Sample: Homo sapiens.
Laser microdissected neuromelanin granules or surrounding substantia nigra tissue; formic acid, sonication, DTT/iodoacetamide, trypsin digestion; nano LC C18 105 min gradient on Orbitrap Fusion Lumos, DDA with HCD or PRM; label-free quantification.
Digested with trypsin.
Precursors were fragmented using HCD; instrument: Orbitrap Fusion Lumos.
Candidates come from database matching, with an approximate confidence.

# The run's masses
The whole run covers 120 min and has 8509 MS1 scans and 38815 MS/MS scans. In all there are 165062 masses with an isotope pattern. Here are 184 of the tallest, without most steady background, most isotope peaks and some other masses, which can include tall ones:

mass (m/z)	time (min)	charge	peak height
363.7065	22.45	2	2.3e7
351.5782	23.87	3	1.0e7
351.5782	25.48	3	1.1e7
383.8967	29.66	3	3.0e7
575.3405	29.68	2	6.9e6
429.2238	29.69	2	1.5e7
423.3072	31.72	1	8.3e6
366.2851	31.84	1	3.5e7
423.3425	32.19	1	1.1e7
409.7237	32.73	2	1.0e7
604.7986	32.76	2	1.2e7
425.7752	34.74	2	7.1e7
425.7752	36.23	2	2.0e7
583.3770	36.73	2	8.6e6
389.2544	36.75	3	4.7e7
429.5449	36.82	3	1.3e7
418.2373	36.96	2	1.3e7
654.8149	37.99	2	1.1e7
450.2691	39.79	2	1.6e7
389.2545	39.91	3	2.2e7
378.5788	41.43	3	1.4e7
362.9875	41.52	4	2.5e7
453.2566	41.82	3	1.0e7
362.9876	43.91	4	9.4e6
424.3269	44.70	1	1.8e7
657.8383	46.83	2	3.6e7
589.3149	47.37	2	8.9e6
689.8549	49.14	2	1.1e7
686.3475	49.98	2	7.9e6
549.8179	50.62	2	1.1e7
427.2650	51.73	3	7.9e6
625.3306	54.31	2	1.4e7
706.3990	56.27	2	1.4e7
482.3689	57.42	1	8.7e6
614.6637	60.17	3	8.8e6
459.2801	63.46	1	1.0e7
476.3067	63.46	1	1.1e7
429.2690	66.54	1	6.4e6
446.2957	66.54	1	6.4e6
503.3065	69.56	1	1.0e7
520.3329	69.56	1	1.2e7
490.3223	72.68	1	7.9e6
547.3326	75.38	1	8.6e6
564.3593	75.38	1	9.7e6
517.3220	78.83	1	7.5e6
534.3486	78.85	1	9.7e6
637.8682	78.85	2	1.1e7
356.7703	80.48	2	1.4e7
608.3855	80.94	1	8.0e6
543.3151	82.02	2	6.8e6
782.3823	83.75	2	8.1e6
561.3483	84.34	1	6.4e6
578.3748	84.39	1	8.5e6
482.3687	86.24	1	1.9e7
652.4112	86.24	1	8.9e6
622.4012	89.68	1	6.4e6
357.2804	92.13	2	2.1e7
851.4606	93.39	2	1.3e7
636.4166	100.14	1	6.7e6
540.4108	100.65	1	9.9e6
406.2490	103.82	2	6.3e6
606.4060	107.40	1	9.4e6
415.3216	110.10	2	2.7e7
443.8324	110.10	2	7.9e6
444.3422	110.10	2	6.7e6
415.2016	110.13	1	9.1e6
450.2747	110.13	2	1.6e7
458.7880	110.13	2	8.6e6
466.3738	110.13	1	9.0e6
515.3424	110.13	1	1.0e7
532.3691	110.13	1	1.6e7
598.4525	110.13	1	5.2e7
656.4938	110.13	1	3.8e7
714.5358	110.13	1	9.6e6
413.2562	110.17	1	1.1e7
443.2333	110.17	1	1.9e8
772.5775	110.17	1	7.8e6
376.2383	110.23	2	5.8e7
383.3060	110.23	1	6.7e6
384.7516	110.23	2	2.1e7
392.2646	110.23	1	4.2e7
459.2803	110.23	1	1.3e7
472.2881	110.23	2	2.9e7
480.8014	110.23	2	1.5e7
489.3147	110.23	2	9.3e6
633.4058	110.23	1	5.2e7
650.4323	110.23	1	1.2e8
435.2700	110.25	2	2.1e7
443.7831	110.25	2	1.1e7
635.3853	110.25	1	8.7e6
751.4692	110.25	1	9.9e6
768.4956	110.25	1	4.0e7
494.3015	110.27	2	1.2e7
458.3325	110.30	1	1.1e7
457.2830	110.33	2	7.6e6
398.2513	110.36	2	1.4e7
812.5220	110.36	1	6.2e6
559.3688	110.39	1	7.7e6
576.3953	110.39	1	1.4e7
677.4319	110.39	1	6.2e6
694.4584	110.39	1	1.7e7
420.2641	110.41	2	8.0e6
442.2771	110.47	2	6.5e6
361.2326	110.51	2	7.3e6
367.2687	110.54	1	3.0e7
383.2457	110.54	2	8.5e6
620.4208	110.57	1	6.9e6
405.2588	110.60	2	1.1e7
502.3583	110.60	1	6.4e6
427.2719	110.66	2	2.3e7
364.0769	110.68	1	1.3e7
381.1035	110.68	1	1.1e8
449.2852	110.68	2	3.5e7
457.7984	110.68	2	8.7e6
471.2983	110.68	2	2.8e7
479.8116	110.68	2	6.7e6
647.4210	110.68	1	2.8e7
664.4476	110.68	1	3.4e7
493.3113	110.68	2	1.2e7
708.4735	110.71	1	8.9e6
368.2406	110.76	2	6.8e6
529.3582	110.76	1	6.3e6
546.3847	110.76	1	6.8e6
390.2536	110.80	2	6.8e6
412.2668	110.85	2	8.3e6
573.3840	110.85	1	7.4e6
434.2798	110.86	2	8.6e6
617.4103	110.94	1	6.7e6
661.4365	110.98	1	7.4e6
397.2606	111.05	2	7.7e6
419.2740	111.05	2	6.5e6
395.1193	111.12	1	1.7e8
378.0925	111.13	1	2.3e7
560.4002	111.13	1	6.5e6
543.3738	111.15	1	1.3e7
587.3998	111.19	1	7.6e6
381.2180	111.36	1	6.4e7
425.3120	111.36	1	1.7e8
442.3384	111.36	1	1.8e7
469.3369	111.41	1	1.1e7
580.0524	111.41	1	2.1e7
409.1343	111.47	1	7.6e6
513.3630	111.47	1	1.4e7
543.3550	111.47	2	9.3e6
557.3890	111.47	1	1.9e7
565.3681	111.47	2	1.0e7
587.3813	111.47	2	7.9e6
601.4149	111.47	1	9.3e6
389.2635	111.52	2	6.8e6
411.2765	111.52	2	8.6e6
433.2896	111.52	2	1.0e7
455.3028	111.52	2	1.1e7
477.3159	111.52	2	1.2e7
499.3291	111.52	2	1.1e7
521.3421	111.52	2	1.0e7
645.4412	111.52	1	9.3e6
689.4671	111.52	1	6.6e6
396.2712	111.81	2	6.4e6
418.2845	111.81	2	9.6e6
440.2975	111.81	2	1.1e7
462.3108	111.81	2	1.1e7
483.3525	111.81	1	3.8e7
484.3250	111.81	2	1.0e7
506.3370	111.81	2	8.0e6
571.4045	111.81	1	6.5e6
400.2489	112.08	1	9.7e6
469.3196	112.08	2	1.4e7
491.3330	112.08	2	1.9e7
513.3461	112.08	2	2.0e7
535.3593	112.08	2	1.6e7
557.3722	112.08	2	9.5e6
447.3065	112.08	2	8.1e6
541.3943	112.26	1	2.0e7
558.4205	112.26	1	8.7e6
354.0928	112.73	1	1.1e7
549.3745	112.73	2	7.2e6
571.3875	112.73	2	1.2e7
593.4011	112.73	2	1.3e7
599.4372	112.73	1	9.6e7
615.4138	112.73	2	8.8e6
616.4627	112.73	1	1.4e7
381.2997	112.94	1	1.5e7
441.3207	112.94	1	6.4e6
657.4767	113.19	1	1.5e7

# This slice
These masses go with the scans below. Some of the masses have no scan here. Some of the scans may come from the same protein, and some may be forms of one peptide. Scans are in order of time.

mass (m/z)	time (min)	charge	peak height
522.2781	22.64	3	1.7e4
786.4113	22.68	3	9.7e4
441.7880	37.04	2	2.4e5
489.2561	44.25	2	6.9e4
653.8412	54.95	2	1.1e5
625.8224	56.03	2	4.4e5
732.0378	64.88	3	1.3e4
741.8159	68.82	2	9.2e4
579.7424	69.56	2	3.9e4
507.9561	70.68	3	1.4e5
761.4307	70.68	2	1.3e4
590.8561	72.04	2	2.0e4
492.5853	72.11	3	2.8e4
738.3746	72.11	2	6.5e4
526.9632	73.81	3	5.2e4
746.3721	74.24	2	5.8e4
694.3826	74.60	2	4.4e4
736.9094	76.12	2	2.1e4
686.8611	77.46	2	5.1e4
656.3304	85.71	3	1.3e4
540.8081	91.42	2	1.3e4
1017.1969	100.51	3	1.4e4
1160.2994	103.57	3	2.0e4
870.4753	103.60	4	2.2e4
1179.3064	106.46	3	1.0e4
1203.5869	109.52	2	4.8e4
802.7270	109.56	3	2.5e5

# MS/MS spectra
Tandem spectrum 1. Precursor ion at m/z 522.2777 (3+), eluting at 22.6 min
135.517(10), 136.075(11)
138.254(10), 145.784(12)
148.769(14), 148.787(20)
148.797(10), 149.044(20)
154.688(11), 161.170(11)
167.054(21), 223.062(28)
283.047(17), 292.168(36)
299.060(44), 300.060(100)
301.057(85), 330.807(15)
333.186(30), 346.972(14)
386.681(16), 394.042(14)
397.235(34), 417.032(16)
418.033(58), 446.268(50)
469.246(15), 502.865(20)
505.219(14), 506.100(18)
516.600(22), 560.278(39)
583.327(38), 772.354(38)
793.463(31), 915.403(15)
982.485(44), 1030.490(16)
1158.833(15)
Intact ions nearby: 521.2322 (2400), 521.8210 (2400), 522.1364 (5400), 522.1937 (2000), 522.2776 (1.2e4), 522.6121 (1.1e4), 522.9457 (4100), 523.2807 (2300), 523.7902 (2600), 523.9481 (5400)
Peak identities: none
Candidate sequences: none found

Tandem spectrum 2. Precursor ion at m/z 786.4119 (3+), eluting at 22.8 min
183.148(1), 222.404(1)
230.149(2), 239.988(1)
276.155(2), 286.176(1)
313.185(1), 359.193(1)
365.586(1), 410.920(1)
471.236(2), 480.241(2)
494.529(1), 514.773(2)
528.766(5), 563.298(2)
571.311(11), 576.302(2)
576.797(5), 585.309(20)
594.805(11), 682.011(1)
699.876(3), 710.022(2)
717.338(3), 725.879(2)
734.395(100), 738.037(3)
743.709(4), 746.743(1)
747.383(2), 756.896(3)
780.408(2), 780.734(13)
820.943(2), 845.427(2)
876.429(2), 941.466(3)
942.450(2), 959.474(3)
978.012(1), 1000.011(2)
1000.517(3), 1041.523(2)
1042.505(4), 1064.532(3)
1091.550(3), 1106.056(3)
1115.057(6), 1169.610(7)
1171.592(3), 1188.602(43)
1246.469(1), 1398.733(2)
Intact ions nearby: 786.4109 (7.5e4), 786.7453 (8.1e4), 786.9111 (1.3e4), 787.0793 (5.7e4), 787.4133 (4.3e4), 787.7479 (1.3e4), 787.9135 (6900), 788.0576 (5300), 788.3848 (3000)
Peak identities: none
Candidate sequences: no confident match

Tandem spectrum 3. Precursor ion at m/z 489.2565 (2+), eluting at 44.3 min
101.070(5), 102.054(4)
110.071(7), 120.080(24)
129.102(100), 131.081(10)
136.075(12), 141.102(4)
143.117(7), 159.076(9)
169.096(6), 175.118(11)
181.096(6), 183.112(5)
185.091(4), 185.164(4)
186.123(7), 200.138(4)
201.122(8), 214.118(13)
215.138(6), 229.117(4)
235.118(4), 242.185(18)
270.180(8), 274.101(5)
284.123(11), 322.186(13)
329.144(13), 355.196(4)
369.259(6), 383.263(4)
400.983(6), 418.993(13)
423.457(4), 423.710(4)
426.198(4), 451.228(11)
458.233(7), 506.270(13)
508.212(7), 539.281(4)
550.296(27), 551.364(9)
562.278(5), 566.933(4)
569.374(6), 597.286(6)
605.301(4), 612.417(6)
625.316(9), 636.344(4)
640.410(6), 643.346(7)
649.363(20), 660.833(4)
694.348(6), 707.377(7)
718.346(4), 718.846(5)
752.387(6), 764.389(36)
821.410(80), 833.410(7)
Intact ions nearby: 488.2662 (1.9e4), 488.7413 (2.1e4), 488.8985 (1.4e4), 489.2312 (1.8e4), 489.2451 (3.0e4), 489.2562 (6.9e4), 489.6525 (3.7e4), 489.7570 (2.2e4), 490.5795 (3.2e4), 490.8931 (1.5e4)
Peak identities:
* 175.118 = y1 +R
* 322.186 = y2 +F
* 451.228 = y3 +E
* 550.296 = y4 +V
* 649.363 = y5 +V
* 764.389 = y6 +D
* 821.410 = y7 +G
* 214.118 = b2 +[Carbamidomethyl]-VG
* 329.144 = b3 +D
* 129.102 = a1
* 186.123 = a2
* 201.122 = internal VE-CO
* 229.117 = internal VE
* 102.054 = imm E
* 120.080 = imm F
Candidate sequences: {"[Carbamidomethyl]-VGDVVEFR": "80%"}
From: NADH-cytochrome b5 reductase 1 (CYB5R1, Q9UHQ9), if the peptide is right

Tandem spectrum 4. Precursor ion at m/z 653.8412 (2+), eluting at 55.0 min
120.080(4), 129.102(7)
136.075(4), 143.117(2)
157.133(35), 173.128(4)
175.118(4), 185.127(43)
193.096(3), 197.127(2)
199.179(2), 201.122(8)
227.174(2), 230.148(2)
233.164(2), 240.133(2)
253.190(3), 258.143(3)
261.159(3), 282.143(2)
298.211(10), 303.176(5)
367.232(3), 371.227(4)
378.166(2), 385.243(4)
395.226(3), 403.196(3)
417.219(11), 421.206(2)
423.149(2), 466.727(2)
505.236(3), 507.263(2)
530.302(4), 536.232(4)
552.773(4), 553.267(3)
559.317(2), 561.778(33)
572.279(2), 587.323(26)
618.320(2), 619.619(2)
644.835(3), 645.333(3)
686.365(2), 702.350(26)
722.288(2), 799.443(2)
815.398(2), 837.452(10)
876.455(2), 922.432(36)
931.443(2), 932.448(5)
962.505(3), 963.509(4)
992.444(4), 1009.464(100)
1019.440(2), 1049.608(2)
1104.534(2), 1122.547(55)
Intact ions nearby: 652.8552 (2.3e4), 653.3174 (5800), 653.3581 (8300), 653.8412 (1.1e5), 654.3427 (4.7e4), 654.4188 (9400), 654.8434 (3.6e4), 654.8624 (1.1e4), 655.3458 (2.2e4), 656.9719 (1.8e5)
Peak identities: none
Candidate sequences: unassigned

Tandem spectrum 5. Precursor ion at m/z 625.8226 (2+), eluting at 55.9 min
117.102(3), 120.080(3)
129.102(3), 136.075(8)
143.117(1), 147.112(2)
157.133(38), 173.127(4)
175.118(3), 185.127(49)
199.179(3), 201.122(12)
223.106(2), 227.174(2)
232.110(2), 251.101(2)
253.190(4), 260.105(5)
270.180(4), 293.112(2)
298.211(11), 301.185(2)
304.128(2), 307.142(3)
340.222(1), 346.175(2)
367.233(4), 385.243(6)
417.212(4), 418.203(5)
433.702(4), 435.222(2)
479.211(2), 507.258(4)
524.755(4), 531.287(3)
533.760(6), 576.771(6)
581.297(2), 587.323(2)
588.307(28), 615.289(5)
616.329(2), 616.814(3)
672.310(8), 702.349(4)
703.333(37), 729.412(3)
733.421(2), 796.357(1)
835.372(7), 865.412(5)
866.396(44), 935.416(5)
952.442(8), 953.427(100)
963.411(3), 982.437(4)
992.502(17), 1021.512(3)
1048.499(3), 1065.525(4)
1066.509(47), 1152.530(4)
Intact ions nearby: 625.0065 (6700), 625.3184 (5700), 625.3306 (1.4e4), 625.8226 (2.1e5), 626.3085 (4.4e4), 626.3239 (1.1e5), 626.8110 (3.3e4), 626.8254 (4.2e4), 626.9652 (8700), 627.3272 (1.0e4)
Peak identities:
* 175.118 = y1 +R
* 418.203 = y3 +NQ[Deamidated]
* 531.287 = y4 +L
* 588.307 = y5 +G
* 703.333 = y6 +D
* 866.396 = y7 +Y
* 433.702 = y7²⁺
* 953.427 = y8 +S
* 1066.509 = y9 +L
* 533.760 = y9²⁺
* 185.127 = b2 +AL
* 298.211 = b3 +L
* 385.243 = b4 +S
* 935.416 = y8-H2O
* 1048.499 = y9-H2O
* 524.755 = y9-H2O²⁺
* 581.297 = y10-H2O²⁺
* 367.233 = b4-H2O
* 702.349 = b7-H2O
* 157.133 = a2
* 616.814 = precursor-H2O²⁺
* 173.127 = internal LS-CO
* 199.179 = internal LL-CO
* 201.122 = internal LS
* 223.106 = internal SY-CO
* 227.174 = internal LL
* 251.101 = internal SY
* 479.211 = internal LSYD
* 136.075 = imm Y
Candidate sequences: {"ALLSYDGLNQ[Deamidated]R": "65%", "ALLSYDGLN[Deamidated]QR": "30%"}
From: Mammalian ependymin-related protein 1 (EPDR1, Q9UM22)

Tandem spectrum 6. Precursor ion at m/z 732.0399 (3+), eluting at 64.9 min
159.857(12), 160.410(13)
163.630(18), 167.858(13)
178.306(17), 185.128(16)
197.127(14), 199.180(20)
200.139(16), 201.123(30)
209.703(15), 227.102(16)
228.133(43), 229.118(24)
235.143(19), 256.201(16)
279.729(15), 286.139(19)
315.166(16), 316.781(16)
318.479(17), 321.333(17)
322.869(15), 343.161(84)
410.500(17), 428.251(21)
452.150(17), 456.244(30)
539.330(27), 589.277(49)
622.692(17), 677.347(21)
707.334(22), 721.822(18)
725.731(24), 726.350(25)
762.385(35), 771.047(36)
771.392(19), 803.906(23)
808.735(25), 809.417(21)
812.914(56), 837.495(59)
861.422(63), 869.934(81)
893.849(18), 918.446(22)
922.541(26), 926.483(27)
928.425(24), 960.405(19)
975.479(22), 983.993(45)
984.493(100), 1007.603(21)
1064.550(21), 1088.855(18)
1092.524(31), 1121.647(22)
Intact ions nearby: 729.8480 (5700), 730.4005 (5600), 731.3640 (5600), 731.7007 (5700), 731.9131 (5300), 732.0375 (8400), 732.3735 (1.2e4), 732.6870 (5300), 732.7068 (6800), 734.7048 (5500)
Peak identities:
* 539.330 = y5
* 837.495 = y8 +NAL
* 1007.603 = y10 +GL
* 1121.647 = y11 +N
* 762.385 = y14²⁺ +C[Carbamidomethyl]NQ
* 812.914 = y15²⁺ +T
* 869.934 = y16²⁺ +N
* 926.483 = y17²⁺ +I
* 983.993 = y18²⁺ +D
* 228.133 = b3 +GGI
* 343.161 = b4 +D
* 456.244 = b5 +I
* 201.123 = y2-NH3
* 803.906 = y15-H2O²⁺
* 861.422 = y16-NH3²⁺
* 975.479 = y18-NH3²⁺
* 200.139 = a3
* 315.166 = a4
* 428.251 = a5
* 185.128 = internal AL
* 229.118 = internal ID
* 286.139 = internal GID
* 984.493 = y18²⁺ M+1
Candidate sequences: {"GGIDINTC[Carbamidomethyl]NQNGLNALHLAAK": "90%"}
From: Ankyrin-2 (ANK2, Q01484)

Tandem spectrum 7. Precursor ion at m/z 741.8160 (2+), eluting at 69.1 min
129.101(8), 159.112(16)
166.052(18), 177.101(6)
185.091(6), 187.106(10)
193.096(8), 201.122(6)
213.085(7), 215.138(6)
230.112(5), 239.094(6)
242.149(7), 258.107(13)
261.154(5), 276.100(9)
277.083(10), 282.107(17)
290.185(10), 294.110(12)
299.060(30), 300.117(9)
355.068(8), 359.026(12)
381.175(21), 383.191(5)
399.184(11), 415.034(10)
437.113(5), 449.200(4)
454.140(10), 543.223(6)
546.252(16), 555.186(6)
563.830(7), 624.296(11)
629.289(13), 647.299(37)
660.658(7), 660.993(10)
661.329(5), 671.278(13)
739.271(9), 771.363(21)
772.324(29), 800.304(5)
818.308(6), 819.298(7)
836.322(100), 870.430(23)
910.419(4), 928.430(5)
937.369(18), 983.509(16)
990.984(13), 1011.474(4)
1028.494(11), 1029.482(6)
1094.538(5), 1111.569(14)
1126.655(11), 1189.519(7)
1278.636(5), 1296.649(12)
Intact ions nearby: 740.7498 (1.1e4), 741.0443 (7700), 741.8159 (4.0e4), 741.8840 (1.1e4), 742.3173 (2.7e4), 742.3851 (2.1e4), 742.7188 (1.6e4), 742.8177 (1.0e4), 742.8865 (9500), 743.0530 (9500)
Peak identities:
* 166.052 = y1 +M[Oxidation]
* 294.110 = y2 +Q
* 454.140 = y3 +C[Carbamidomethyl]
* 555.186 = y4 +T
* 739.271 = y6 +PS
* 836.322 = y7 +P
* 937.369 = y8 +T
* 213.085 = b2 +DP
* 300.117 = b3 +S
* 399.184 = b4 +V
* 546.252 = b5 +F
* 647.299 = b6 +T
* 928.430 = b9 +PPS
* 1029.482 = b10 +T
* 1189.519 = b11 +C[Carbamidomethyl]
* 230.112 = y2-CH4SO
* 276.100 = y2-H2O
* 277.083 = y2-NH3
* 437.113 = y3-NH3
* 772.324 = y7-CH4SO
* 818.308 = y7-H2O
* 819.298 = y7-NH3
* 282.107 = b3-H2O
* 381.175 = b4-H2O
* 629.289 = b6-H2O
* 910.419 = b9-H2O
* 1011.474 = b10-H2O
* 185.091 = a2
* 159.112 = internal SV-CO
* 187.106 = internal SV
* 383.191 = internal TPPS
* 543.223 = internal PPSTC[Carbamidomethyl]
* 671.278 = internal PPSTC[Carbamidomethyl]Q
Candidate sequences: {"DPSVFTPPSTC[Carbamidomethyl]QM[Oxidation]": "99%"}
From: Mammalian ependymin-related protein 1 (EPDR1, Q9UM22)

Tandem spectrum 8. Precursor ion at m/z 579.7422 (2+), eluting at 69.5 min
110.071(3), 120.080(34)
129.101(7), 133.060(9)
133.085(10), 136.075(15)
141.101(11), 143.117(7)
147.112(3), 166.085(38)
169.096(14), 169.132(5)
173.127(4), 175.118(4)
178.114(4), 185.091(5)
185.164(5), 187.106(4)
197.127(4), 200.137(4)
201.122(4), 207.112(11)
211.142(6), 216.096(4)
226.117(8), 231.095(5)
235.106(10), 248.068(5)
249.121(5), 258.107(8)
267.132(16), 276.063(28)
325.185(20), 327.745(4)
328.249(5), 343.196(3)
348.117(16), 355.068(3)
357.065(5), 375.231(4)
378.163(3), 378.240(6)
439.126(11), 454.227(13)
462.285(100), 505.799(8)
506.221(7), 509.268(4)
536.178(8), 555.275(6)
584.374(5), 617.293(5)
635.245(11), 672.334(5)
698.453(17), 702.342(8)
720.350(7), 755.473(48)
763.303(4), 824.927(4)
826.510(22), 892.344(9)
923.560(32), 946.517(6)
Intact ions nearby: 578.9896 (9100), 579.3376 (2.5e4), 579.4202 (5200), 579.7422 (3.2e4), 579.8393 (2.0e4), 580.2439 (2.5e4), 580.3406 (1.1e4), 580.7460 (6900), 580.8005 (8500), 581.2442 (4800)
Peak identities:
* 166.085 = y1 +F
* 267.132 = y2 +T
* 720.350 = y6
* 276.063 = b2 +DC[Carbamidomethyl]
* 439.126 = b3 +Y
* 536.178 = b4 +P
* 635.245 = b5 +V
* 763.303 = b6 +Q
* 892.344 = b7 +E
* 249.121 = y2-H2O
* 378.163 = y3-H2O
* 506.221 = y4-H2O
* 702.342 = y6-H2O
* 248.068 = a2
* 325.185 = internal PVQ
* 454.227 = internal PVQE
* 555.275 = internal PVQET
* 120.080 = imm F
* 136.075 = imm Y
Candidate sequences: {"DC[Carbamidomethyl]YPVQETF": "99%"}
From: Mammalian ependymin-related protein 1 (EPDR1, Q9UM22)

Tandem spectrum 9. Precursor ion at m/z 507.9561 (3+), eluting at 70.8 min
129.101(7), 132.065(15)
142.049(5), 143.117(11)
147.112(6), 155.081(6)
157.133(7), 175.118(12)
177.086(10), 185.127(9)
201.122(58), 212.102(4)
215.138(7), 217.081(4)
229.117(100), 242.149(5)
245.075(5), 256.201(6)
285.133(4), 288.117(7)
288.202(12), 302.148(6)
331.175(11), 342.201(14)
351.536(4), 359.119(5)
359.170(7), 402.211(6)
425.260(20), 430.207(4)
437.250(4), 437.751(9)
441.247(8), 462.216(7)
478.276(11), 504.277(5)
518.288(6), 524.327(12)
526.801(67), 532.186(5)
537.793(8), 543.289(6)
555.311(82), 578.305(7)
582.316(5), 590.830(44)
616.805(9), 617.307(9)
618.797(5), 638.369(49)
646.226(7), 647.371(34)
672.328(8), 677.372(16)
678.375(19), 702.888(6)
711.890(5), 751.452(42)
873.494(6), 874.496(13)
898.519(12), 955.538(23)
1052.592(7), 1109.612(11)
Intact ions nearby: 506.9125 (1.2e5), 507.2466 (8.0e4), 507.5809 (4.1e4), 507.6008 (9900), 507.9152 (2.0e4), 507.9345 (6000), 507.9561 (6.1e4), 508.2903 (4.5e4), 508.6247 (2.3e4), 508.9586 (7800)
Peak identities:
* 175.118 = y1 +R
* 288.202 = y2 +L
* 425.260 = y3 +H
* 524.327 = y4 +V
* 638.369 = y5 +N
* 751.452 = y6 +I
* 898.519 = y7 +F
* 955.538 = y8 +G
* 478.276 = y8²⁺
* 1052.592 = y9 +P
* 526.801 = y9²⁺
* 1109.612 = y10 +G
* 555.311 = y10²⁺
* 590.830 = y11²⁺ +A
* 647.371 = y12²⁺ +I
* 711.890 = y13²⁺ +E
* 229.117 = b2 +VE
* 342.201 = b3 +I
* 441.247 = y7-NH3²⁺
* 518.288 = y9-NH3²⁺
* 582.316 = y11-NH3²⁺
* 702.888 = y13-H2O²⁺
* 201.122 = a2
* 155.081 = internal GP
* 157.133 = internal IA-CO
* 185.127 = internal IA
* 212.102 = internal GPG
* 242.149 = internal IAG
* 302.148 = internal PGF
* 359.170 = internal GPGF
Candidate sequences: {"VEIAGPGFINVHLR": "99%"}
From: Arginine--tRNA ligase, cytoplasmic (RARS1, P54136)

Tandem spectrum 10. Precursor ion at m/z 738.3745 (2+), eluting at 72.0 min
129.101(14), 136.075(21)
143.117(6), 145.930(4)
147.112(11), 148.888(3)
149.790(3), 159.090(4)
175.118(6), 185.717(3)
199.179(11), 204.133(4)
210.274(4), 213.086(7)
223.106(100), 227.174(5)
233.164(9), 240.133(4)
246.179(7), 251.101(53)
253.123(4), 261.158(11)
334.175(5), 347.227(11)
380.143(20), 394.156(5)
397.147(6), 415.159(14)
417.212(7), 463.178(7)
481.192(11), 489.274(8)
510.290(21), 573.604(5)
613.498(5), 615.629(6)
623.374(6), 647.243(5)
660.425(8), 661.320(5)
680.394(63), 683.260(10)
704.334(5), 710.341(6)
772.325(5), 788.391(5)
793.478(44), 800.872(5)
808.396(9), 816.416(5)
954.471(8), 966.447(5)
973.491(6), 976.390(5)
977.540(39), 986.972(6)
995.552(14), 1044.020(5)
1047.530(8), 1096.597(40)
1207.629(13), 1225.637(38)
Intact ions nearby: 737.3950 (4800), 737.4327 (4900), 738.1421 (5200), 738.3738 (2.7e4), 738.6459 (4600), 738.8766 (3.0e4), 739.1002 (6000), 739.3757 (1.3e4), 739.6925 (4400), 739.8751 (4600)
Peak identities:
* 147.112 = y1 +K
* 246.179 = y2 +V
* 347.227 = y3 +T
* 510.290 = y4 +Y
* 623.374 = y5 +I
* 680.394 = y6 +G
* 793.478 = y7 +I
* 995.552 = y8 +W[Oxidation]
* 1096.597 = y9 +T
* 1225.637 = y10 +E
* 251.101 = b2 +SY
* 380.143 = b3 +E
* 481.192 = b4 +T
* 683.260 = b5 +W[Oxidation]
* 966.447 = b8 +IGI
* 129.101 = y1-H2O
* 977.540 = y8-H2O
* 489.274 = y8-H2O²⁺
* 1207.629 = y10-H2O
* 463.178 = b4-H2O
* 223.106 = a2
* 334.175 = internal GIY
* 394.156 = internal YET
* 417.212 = internal TW[Oxidation]I
* 136.075 = imm Y
* 159.090 = imm W
Candidate sequences: {"SYETW[Oxidation]IGIYTVK": "90%"}
From: Mammalian ependymin-related protein 1 (EPDR1, Q9UM22)

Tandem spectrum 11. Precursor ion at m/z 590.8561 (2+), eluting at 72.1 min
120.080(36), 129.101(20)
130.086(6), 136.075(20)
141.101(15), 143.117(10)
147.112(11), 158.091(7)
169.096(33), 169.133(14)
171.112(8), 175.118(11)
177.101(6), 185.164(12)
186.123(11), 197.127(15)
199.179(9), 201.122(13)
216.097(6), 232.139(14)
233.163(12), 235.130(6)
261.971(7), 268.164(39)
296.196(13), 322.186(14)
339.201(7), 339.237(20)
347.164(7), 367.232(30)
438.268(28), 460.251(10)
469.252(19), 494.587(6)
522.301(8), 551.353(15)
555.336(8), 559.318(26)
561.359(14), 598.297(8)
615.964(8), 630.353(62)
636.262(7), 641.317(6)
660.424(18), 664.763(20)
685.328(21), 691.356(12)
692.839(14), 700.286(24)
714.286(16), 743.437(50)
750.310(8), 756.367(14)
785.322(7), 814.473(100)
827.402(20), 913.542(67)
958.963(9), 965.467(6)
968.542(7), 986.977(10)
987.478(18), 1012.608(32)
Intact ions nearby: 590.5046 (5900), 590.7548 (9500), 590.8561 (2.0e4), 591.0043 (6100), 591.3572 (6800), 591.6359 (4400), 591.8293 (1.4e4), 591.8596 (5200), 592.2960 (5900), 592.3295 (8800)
Peak identities:
* 175.118 = y1 +R
* 232.139 = y2 +G
* 347.164 = y3 +D
* 460.251 = y4 +L
* 559.318 = y5 +V
* 630.353 = y6 +A
* 743.437 = y7 +I
* 814.473 = y8 +A
* 913.542 = y9 +V
* 1012.608 = y10 +V
* 555.336 = y11²⁺ +P
* 169.096 = b2 +AP
* 268.164 = b3 +V
* 367.232 = b4 +V
* 438.268 = b5 +A
* 551.353 = b6 +I
* 158.091 = y1-NH3
* 141.101 = a2
* 339.237 = a4
* 143.117 = internal VA-CO
* 169.133 = internal PV-CO
* 171.112 = internal VA
* 197.127 = internal PV
* 296.196 = internal PVV
Candidate sequences: {"APVVAIAVLDGR": "99%"}
From: Lethal(2) giant larvae protein homolog 1 (LLGL1, Q15334)

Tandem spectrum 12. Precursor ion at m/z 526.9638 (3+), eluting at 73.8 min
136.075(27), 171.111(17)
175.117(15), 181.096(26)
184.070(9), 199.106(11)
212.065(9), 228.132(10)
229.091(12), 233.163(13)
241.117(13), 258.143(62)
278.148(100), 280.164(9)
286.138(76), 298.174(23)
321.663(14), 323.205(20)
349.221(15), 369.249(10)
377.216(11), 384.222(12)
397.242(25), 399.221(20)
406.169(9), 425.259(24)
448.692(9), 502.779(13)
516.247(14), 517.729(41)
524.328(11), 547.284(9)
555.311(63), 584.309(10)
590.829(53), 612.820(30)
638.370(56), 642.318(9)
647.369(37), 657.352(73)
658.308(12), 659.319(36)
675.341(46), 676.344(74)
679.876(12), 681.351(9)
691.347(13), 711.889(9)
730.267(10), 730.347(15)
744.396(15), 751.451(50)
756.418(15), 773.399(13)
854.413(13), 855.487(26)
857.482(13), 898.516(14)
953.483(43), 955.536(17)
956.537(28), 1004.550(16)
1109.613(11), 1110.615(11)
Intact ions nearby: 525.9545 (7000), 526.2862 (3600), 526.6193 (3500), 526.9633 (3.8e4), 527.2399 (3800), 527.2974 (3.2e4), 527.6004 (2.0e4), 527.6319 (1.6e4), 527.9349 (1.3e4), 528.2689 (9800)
Against scan 9, the neutral mass is about 57.02 Da heavier. The peaks in common include that scan's y6, y7, y8, y10, y10²⁺, y11²⁺, y12²⁺ and y13²⁺. Moved by the same mass: scan 9's b2 to 286.138, b3 to 399.221.
Peak identities:
* 175.117 = y1 +R
* 425.259 = y3 +HL
* 524.328 = y4 +V
* 638.370 = y5 +N
* 751.451 = y6 +I
* 898.516 = y7 +F
* 955.536 = y8 +G
* 1109.613 = y10 +GP
* 555.311 = y10²⁺
* 590.829 = y11²⁺ +A
* 647.369 = y12²⁺ +I
* 711.889 = y13²⁺ +E
* 286.138 = b2 +[Carbamidomethyl]-VE
* 399.221 = b3 +I
* 681.351 = b7
* 258.143 = a2
* 1110.615 = y10 M+1
Candidate sequences: {"[Carbamidomethyl]-VEIAGPGFINVHLR": "80%"}
From: Arginine--tRNA ligase, cytoplasmic (RARS1, P54136), if the peptide is right

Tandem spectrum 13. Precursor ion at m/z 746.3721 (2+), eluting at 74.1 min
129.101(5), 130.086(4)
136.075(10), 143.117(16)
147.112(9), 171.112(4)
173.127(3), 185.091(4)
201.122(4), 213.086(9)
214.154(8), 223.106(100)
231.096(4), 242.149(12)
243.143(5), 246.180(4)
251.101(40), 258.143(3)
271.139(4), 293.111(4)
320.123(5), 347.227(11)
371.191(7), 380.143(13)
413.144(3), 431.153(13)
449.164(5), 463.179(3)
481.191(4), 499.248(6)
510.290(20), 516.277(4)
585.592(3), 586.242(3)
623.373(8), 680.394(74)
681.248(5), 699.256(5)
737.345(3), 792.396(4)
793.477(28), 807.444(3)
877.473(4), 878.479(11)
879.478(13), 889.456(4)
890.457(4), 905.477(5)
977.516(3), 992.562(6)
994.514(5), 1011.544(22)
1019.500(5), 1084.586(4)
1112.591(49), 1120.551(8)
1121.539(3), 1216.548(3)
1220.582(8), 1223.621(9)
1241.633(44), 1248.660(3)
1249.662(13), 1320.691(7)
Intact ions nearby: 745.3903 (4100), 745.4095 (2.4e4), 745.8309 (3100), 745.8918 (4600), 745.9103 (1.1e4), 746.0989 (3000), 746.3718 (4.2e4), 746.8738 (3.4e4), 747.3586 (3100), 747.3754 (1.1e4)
Against scan 10, the neutral mass is about 16.00 Da heavier. Shared peaks include scan 10's b4, y1, y2, y3, y4, y5, y6 and y7. Shifted by that mass: scan 10's b5 to 699.256, y8 to 1011.544, y9 to 1112.591, y10 to 1241.633.
Peak identities:
* 147.112 = y1 +K
* 246.180 = y2 +V
* 347.227 = y3 +T
* 510.290 = y4 +Y
* 623.373 = y5 +I
* 680.394 = y6 +G
* 793.477 = y7 +I
* 1011.544 = y8 +W[Dioxidation]
* 1112.591 = y9 +T
* 1241.633 = y10 +E
* 251.101 = b2 +SY
* 380.143 = b3 +E
* 481.191 = b4 +T
* 699.256 = b5 +W[Dioxidation]
* 129.101 = y1-H2O
* 130.086 = y1-NH3
* 994.514 = y8-NH3
* 1223.621 = y10-H2O
* 463.179 = b4-H2O
* 681.248 = b5-H2O
* 223.106 = a2
* 143.117 = internal IG-CO
* 171.112 = internal IG
* 173.127 = internal TV-CO
* 201.122 = internal TV
* 213.086 = internal ET-H2O
* 231.096 = internal ET
* 293.111 = internal YE
* 320.123 = internal TW[Dioxidation]
* 431.153 = internal ETW[Dioxidation]-H2O
* 449.164 = internal ETW[Dioxidation]
* 136.075 = imm Y
Candidate sequences: {"SYETW[Dioxidation]IGIYTVK": "90%"}
From: Mammalian ependymin-related protein 1 (EPDR1, Q9UM22)

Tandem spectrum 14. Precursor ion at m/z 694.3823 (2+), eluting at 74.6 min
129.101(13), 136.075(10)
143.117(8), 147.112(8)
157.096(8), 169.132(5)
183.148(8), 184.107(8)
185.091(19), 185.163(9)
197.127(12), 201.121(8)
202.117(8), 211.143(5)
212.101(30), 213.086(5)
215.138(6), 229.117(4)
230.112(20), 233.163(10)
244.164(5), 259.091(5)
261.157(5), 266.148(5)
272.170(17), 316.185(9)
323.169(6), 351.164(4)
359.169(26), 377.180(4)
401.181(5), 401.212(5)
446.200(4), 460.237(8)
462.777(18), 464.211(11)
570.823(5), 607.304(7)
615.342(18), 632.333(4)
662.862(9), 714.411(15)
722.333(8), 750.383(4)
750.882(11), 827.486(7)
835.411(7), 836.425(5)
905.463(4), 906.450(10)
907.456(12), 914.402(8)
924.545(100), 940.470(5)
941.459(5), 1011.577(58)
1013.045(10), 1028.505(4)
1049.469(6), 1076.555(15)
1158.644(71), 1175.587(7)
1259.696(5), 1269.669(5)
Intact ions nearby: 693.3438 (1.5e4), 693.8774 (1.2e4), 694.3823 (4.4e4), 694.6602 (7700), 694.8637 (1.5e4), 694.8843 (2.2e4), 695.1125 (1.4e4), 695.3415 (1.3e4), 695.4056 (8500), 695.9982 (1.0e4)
Peak identities:
* 272.170 = y2 +PR
* 401.212 = y3 +E
* 615.342 = y5 +TL
* 714.411 = y6 +V
* 827.486 = y7 +I
* 924.545 = y8 +P
* 462.777 = y8²⁺
* 1011.577 = y9 +S
* 1158.644 = y10 +F
* 1259.696 = y11 +T
* 230.112 = b2 +[Carbamidomethyl]-AT
* 377.180 = b3 +F
* 464.211 = b4 +S
* 570.823 = y10-H2O²⁺
* 212.101 = b2-H2O
* 359.169 = b3-H2O
* 446.200 = b4-H2O
* 202.117 = a2
* 157.096 = internal SP-CO
* 183.148 = internal PI-CO
* 185.091 = internal SP
* 197.127 = internal TL-H2O
* 201.121 = internal VT
* 211.143 = internal PI
* 215.138 = internal TL
Candidate sequences: {"[Carbamidomethyl]-ATFSPIVTLEPR": "80%"}
From: Ankyrin-2 (ANK2, Q01484), if the peptide is right

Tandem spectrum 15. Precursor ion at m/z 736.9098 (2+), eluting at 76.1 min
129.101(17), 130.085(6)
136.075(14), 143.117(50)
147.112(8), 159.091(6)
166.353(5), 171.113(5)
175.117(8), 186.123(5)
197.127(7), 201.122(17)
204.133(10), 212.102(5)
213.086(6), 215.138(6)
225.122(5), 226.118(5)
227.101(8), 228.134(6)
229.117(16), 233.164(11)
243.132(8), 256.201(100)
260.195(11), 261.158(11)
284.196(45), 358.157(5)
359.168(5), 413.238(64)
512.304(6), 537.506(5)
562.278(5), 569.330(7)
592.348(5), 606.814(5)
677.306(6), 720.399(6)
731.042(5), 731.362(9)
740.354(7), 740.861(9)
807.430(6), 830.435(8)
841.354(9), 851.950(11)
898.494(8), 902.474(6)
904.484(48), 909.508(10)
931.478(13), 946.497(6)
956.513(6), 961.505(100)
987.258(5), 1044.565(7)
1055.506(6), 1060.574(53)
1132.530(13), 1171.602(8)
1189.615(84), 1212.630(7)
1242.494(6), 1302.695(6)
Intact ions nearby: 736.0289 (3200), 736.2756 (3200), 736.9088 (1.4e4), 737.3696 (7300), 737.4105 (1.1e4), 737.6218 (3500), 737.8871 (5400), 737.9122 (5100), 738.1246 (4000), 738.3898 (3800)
Peak identities:
* 147.112 = y1 +K
* 204.133 = y2 +G
* 592.348 = y5 +QFL
* 720.399 = y7 +GA
* 807.430 = y8 +S
* 904.484 = y9 +P
* 961.505 = y10 +G
* 1060.574 = y11 +V
* 1189.615 = y12 +E
* 1302.695 = y13 +I
* 171.113 = b1 +[Carbamidomethyl]-L
* 284.196 = b2 +I
* 413.238 = b3 +E
* 512.304 = b4 +V
* 569.330 = b5 +G
* 129.101 = y1-H2O
* 130.085 = y1-NH3
* 186.123 = y2-H2O
* 1171.602 = y12-H2O
* 143.117 = a1
* 256.201 = a2
* 201.122 = internal EV-CO
* 215.138 = internal IE-CO
* 225.122 = internal IE-H2O
* 229.117 = internal EV
* 233.164 = internal FL-CO
* 243.132 = internal IE
* 261.158 = internal FL
Candidate sequences: {"[Carbamidomethyl]-LIEVGPSGAQFLGK": "80%"}
From: Ankyrin-2 (ANK2, Q01484), if the peptide is right

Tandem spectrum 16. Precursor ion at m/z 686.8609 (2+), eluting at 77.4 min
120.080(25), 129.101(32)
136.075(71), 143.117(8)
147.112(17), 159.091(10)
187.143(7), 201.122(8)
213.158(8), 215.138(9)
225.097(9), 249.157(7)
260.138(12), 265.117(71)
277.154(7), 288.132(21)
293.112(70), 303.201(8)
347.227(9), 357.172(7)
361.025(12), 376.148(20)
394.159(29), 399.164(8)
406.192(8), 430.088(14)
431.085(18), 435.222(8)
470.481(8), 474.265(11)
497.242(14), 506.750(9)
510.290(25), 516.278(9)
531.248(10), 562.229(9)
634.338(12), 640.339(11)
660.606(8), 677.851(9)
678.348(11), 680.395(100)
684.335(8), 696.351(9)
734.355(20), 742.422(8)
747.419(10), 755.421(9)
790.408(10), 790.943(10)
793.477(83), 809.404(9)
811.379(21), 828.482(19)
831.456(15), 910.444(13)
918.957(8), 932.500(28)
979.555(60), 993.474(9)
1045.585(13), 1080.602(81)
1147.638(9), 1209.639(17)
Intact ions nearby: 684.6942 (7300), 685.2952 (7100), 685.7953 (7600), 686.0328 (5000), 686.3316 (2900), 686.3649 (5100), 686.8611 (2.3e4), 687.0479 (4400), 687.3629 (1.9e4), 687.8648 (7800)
Against scan 10, the neutral mass is about 103.03 Da lighter. Shared peaks include scan 10's y1, y3, y4, y6 and y7.
Peak identities:
* 147.112 = y1 +K
* 347.227 = y3 +TV
* 510.290 = y4 +Y
* 680.395 = y6 +GI
* 793.477 = y7 +I
* 979.555 = y8 +W
* 1080.602 = y9 +T
* 1209.639 = y10 +E
* 293.112 = b2 +YE
* 394.159 = b3 +T
* 129.101 = y1-H2O
* 376.148 = b3-H2O
* 562.229 = b4-H2O
* 265.117 = a2
* 677.851 = precursor-H2O²⁺
* 678.348 = precursor-NH3²⁺
* 201.122 = internal TV
* 249.157 = internal IY-CO
* 260.138 = internal TW-CO
* 277.154 = internal IY
* 288.132 = internal TW
* 435.222 = internal GIYT
* 136.075 = imm Y
* 159.091 = imm W
Candidate sequences: {"YETWIGIYTVK": "99%"}
From: Mammalian ependymin-related protein 1 (EPDR1, Q9UM22)

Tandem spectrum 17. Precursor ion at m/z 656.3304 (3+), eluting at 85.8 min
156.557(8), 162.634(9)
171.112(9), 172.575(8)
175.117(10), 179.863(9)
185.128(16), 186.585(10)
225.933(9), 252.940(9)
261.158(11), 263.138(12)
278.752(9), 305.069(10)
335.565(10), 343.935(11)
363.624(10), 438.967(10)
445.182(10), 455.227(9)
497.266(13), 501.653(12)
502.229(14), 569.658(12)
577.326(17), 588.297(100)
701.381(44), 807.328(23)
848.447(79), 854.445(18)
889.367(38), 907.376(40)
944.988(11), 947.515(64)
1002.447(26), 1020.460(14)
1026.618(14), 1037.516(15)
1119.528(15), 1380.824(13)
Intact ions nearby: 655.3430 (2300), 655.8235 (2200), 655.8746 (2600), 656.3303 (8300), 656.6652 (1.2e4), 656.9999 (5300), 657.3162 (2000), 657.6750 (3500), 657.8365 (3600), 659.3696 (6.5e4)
Peak identities: none
Candidate sequences: none found

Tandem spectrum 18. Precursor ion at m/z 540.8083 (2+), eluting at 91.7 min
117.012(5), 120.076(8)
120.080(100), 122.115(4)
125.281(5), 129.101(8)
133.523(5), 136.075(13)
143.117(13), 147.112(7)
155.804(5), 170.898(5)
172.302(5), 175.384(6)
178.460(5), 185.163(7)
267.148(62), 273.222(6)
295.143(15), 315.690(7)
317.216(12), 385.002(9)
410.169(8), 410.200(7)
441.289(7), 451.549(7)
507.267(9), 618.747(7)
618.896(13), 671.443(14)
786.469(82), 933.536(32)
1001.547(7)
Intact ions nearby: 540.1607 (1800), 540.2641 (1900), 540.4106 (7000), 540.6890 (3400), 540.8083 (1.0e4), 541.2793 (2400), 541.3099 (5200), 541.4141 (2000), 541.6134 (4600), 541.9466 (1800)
Peak identities:
* 147.112 = y1 +K
* 317.216 = y3 +GI
* 671.443 = y6 +IQL
* 786.469 = y7 +D
* 933.536 = y8 +F
* 295.143 = b2 +FF
* 410.169 = b3 +D
* 129.101 = y1-H2O
* 267.148 = a2
* 120.080 = imm F
Candidate sequences: {"FFDIQLGIK": "99%"}
From: Mammalian ependymin-related protein 1 (EPDR1, Q9UM22)

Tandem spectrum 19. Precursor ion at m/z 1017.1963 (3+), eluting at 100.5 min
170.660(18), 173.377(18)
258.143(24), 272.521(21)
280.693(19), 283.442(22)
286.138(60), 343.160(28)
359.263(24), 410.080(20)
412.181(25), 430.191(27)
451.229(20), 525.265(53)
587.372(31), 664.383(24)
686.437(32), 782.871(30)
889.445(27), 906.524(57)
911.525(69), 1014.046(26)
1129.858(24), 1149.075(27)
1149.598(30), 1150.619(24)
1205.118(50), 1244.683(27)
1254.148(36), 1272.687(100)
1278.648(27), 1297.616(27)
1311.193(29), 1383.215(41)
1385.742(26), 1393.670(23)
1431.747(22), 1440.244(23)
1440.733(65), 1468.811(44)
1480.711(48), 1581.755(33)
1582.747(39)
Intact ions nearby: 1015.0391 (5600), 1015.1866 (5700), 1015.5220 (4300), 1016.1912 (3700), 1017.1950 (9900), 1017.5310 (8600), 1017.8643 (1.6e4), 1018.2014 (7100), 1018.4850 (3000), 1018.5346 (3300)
Peak identities:
* 359.263 = y3 +VIK
* 587.372 = y5 +DL
* 686.437 = y6 +V
* 906.524 = y8 +GY
* 1278.648 = y11 +EDQ
* 1393.670 = y12 +D
* 1480.711 = y13 +S
* 1581.755 = y14 +T
* 889.445 = y16²⁺ +PV
* 1254.148 = y22²⁺
* 286.138 = b2 +[Carbamidomethyl]-ID
* 343.160 = b3 +G
* 430.191 = b4 +S
* 911.525 = b8
* 1272.687 = b11 +PYT
* 1468.811 = b13 +PV
* 782.871 = y14-NH3²⁺
* 412.181 = b4-H2O
* 525.265 = b5-H2O
* 258.143 = a2
* 1582.747 = y14 M+1
Candidate sequences: {"[Carbamidomethyl]-IDGSLVIRPYTPVTSDEDQGYVDLVIK": "60%", "ID[Carbamidomethyl]GSLVIRPYTPVTSDEDQGYVDLVIK": "10%"}
From: NADH-cytochrome b5 reductase 1 (CYB5R1, Q9UHQ9), if the peptide is right

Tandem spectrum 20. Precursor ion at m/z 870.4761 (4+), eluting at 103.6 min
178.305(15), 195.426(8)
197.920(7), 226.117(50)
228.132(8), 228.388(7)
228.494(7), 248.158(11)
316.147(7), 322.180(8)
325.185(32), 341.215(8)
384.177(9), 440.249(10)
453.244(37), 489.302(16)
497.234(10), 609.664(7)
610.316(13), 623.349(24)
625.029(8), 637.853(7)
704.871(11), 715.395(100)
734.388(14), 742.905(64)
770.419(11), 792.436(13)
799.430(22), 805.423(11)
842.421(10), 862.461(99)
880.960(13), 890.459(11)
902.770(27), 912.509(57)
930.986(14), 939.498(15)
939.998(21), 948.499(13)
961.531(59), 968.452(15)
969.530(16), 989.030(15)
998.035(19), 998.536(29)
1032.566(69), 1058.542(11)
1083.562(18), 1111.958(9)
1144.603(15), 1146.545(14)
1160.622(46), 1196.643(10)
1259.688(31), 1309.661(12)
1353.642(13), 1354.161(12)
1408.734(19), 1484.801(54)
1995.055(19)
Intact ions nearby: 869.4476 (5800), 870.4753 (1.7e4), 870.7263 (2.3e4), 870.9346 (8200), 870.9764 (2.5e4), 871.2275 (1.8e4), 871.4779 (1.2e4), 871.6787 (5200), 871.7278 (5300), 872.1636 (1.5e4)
Peak identities:
* 248.158 = y2 +TK
* 489.302 = y5 +GAL
* 715.395 = y7 +PE
* 862.461 = y8 +F
* 961.531 = y9 +V
* 1032.566 = y10 +A
* 1160.622 = y11 +Q
* 1259.688 = y12 +V
* 1484.801 = y14 +PQ
* 742.905 = y14²⁺
* 792.436 = y15²⁺ +V
* 799.430 = b7
* 912.509 = b8 +I
* 969.530 = b9 +G
* 1309.661 = b13
* 1408.734 = b14 +V
* 704.871 = b14²⁺
* 948.499 = b19²⁺
* 1995.055 = b20 +V
* 998.035 = b20²⁺
* 734.388 = y14-NH3²⁺
* 890.459 = b18-NH3²⁺
* 939.498 = b19-H2O²⁺
* 939.998 = b19-NH3²⁺
* 989.030 = b20-H2O²⁺
* 226.117 = internal PQ
* 228.132 = internal NL
* 325.185 = internal VPQ
* 341.215 = internal NLI
* 453.244 = internal PQVQ
* 623.349 = internal PQVQAV
* 998.536 = b20²⁺ M+1
Candidate sequences: {"IKQDSNLIGPEGGVLSSTVVPQVQAVFPEGALTK": "90%"}
From: Ankyrin-2 (ANK2, Q01484)

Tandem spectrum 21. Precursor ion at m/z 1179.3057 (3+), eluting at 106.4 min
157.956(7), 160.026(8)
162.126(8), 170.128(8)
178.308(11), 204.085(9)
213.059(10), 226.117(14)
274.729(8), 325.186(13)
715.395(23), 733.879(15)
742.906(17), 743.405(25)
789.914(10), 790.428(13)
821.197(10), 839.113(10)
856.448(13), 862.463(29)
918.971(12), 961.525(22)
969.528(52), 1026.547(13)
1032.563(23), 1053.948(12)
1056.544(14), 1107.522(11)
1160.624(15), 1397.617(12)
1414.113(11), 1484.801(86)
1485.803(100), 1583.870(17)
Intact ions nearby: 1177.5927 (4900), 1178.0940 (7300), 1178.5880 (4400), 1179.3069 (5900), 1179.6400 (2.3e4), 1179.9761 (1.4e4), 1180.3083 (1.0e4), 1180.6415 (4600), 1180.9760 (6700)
Peak identities:
* 715.395 = y7
* 862.463 = y8 +F
* 961.525 = y9 +V
* 1032.563 = y10 +A
* 1160.624 = y11 +Q
* 1484.801 = y14 +PQV
* 742.906 = y14²⁺
* 1583.870 = y15 +V
* 856.448 = b7
* 969.528 = b8 +I
* 1026.547 = b9 +G
* 789.914 = b15²⁺
* 918.971 = b18-NH3²⁺
* 226.117 = internal PQ
* 325.186 = internal VPQ
* 743.405 = y14²⁺ M+1
* 1485.803 = y14 M+1
Candidate sequences: {"[Carbamidomethyl]-IKQDSNLIGPEGGVLSSTVVPQVQAVFPEGALTK": "30%"}
From: Ankyrin-2 (ANK2, Q01484), if the peptide is right

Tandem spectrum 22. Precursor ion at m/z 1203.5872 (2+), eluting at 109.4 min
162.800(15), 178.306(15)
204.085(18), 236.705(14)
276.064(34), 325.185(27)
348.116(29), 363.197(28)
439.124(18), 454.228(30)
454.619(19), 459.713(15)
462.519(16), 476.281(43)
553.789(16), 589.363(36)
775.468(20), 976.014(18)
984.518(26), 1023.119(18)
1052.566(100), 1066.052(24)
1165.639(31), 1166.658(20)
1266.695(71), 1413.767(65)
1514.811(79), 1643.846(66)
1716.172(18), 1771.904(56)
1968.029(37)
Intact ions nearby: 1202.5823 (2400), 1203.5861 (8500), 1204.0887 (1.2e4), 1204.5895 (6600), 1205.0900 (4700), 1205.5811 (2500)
Relative to scan 8, this peptide measures about 1247.69 Da heavier. Recurring here: that scan's b2 and b3. Shifted by that mass: that scan's y1 to 1413.767 (y12 here), y2 to 1514.811 (y13 here), y6 to 1968.029 (y17 here).
Peak identities:
* 363.197 = y3 +STR
* 476.281 = y4 +L
* 589.363 = y5 +I
* 775.468 = y7 +SV
* 1052.566 = y9 +NY
* 1165.639 = y10 +I
* 1266.695 = y11 +T
* 1413.767 = y12 +F
* 1514.811 = y13 +T
* 1643.846 = y14 +E
* 1771.904 = y15 +Q
* 1968.029 = y17 +PV
* 984.518 = y17²⁺
* 1066.052 = y18²⁺ +Y
* 276.064 = b2 +DC[Carbamidomethyl]
* 439.124 = b3 +Y
* 976.014 = y17-NH3²⁺
* 325.185 = internal PVQ
* 454.228 = internal PVQE
Candidate sequences: {"DC[Carbamidomethyl]YPVQETFTINYSVILSTR": "99%"}
From: Mammalian ependymin-related protein 1 (EPDR1, Q9UM22)

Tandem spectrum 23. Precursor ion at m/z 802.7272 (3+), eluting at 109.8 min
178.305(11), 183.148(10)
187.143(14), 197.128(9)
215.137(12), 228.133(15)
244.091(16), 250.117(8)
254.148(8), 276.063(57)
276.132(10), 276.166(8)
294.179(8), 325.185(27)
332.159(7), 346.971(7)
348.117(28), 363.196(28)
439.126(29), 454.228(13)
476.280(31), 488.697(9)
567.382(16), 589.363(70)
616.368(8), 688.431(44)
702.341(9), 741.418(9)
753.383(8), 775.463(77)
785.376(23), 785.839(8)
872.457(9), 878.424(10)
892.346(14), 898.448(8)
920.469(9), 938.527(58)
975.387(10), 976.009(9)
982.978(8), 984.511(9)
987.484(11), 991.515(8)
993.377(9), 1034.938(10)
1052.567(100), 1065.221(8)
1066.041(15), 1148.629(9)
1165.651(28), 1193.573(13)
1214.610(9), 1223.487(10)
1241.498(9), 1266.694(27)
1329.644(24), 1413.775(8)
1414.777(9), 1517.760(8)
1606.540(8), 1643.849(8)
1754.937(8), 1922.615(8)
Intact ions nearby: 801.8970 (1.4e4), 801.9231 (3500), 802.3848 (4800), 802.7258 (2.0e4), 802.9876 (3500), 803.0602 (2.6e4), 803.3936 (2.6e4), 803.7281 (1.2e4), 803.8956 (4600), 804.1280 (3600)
Same neutral mass as scan 22, in a different charge state and at about the same time. Recurring here: scan 22's y7, y9, y10, y11, y12, y14, y17²⁺ and y18²⁺.
Peak identities:
* 276.166 = y2 +TR
* 363.196 = y3 +S
* 476.280 = y4 +L
* 589.363 = y5 +I
* 688.431 = y6 +V
* 775.463 = y7 +S
* 938.527 = y8 +Y
* 1052.567 = y9 +N
* 1165.651 = y10 +I
* 1266.694 = y11 +T
* 1413.775 = y12 +F
* 1643.849 = y14 +ET
* 984.511 = y17²⁺ +PVQ
* 1066.041 = y18²⁺ +Y
* 276.063 = b2 +DC[Carbamidomethyl]
* 439.126 = b3 +Y
* 892.346 = b7
* 1241.498 = b10 +TFT
* 1148.629 = y10-NH3
* 976.009 = y17-NH3²⁺
* 975.387 = b8-H2O
* 1223.487 = b10-H2O
* 187.143 = internal TI-CO
* 197.128 = internal PV
* 215.137 = internal TI
* 228.133 = internal VQ
* 325.185 = internal PVQ
* 454.228 = internal PVQE
* 702.341 = internal PVQETF
* 1414.777 = y12 M+1
Candidate sequences: {"DC[Carbamidomethyl]YPVQETFTINYSVILSTR": "99%"}
From: Mammalian ependymin-related protein 1 (EPDR1, Q9UM22)

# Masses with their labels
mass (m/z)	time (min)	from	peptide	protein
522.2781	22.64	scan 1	unknown	-
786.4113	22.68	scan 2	unknown	-
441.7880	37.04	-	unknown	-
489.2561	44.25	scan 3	[Carbamidomethyl]-VGDVVEFR (uncertain)	CYB5R1, if the peptide is right
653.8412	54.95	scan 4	unknown	-
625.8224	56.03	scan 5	ALLSYDGLNQ[Deamidated]R (site uncertain)	EPDR1
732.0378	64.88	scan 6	GGIDINTC[Carbamidomethyl]NQNGLNALHLAAK	ANK2
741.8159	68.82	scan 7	DPSVFTPPSTC[Carbamidomethyl]QM[Oxidation]	EPDR1
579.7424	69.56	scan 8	DC[Carbamidomethyl]YPVQETF	EPDR1
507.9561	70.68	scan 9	VEIAGPGFINVHLR	RARS1
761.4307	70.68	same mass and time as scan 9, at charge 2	VEIAGPGFINVHLR	RARS1
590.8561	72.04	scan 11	APVVAIAVLDGR	LLGL1
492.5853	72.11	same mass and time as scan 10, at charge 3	SYETW[Oxidation]IGIYTVK	EPDR1
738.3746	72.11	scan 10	SYETW[Oxidation]IGIYTVK	EPDR1
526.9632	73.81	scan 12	[Carbamidomethyl]-VEIAGPGFINVHLR (uncertain)	RARS1, if the peptide is right
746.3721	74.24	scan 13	SYETW[Dioxidation]IGIYTVK	EPDR1
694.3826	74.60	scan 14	[Carbamidomethyl]-ATFSPIVTLEPR (uncertain)	ANK2, if the peptide is right
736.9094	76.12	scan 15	[Carbamidomethyl]-LIEVGPSGAQFLGK (uncertain)	ANK2, if the peptide is right
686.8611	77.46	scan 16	YETWIGIYTVK	EPDR1
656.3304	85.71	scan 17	unknown	-
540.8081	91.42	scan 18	FFDIQLGIK	EPDR1
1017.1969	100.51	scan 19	[Carbamidomethyl]-IDGSLVIRPYTPVTSDEDQGYVDLVIK (uncertain)	CYB5R1, if the peptide is right
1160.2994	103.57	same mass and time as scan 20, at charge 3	IKQDSNLIGPEGGVLSSTVVPQVQAVFPEGALTK	ANK2
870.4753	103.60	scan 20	IKQDSNLIGPEGGVLSSTVVPQVQAVFPEGALTK	ANK2
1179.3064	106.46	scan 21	[Carbamidomethyl]-IKQDSNLIGPEGGVLSSTVVPQVQAVFPEGALTK (only a guess)	ANK2, if the peptide is right
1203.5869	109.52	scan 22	DC[Carbamidomethyl]YPVQETFTINYSVILSTR	EPDR1
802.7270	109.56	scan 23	DC[Carbamidomethyl]YPVQETFTINYSVILSTR	EPDR1

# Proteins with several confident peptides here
- Scans 5, 7, 8, 10, 13, 16, 18, 22 and 23: 7 peptides of Mammalian ependymin-related protein 1 (EPDR1, Q9UM22). These scans cover residues 65-75 and 159-212 of its 224 residues.
- Scans 6 and 20: 2 peptides of Ankyrin-2 (ANK2, Q01484). These scans cover residues 53-73 and 1157-1190 of its 3957 residues. Scans 14, 15 and 21 may belong here too.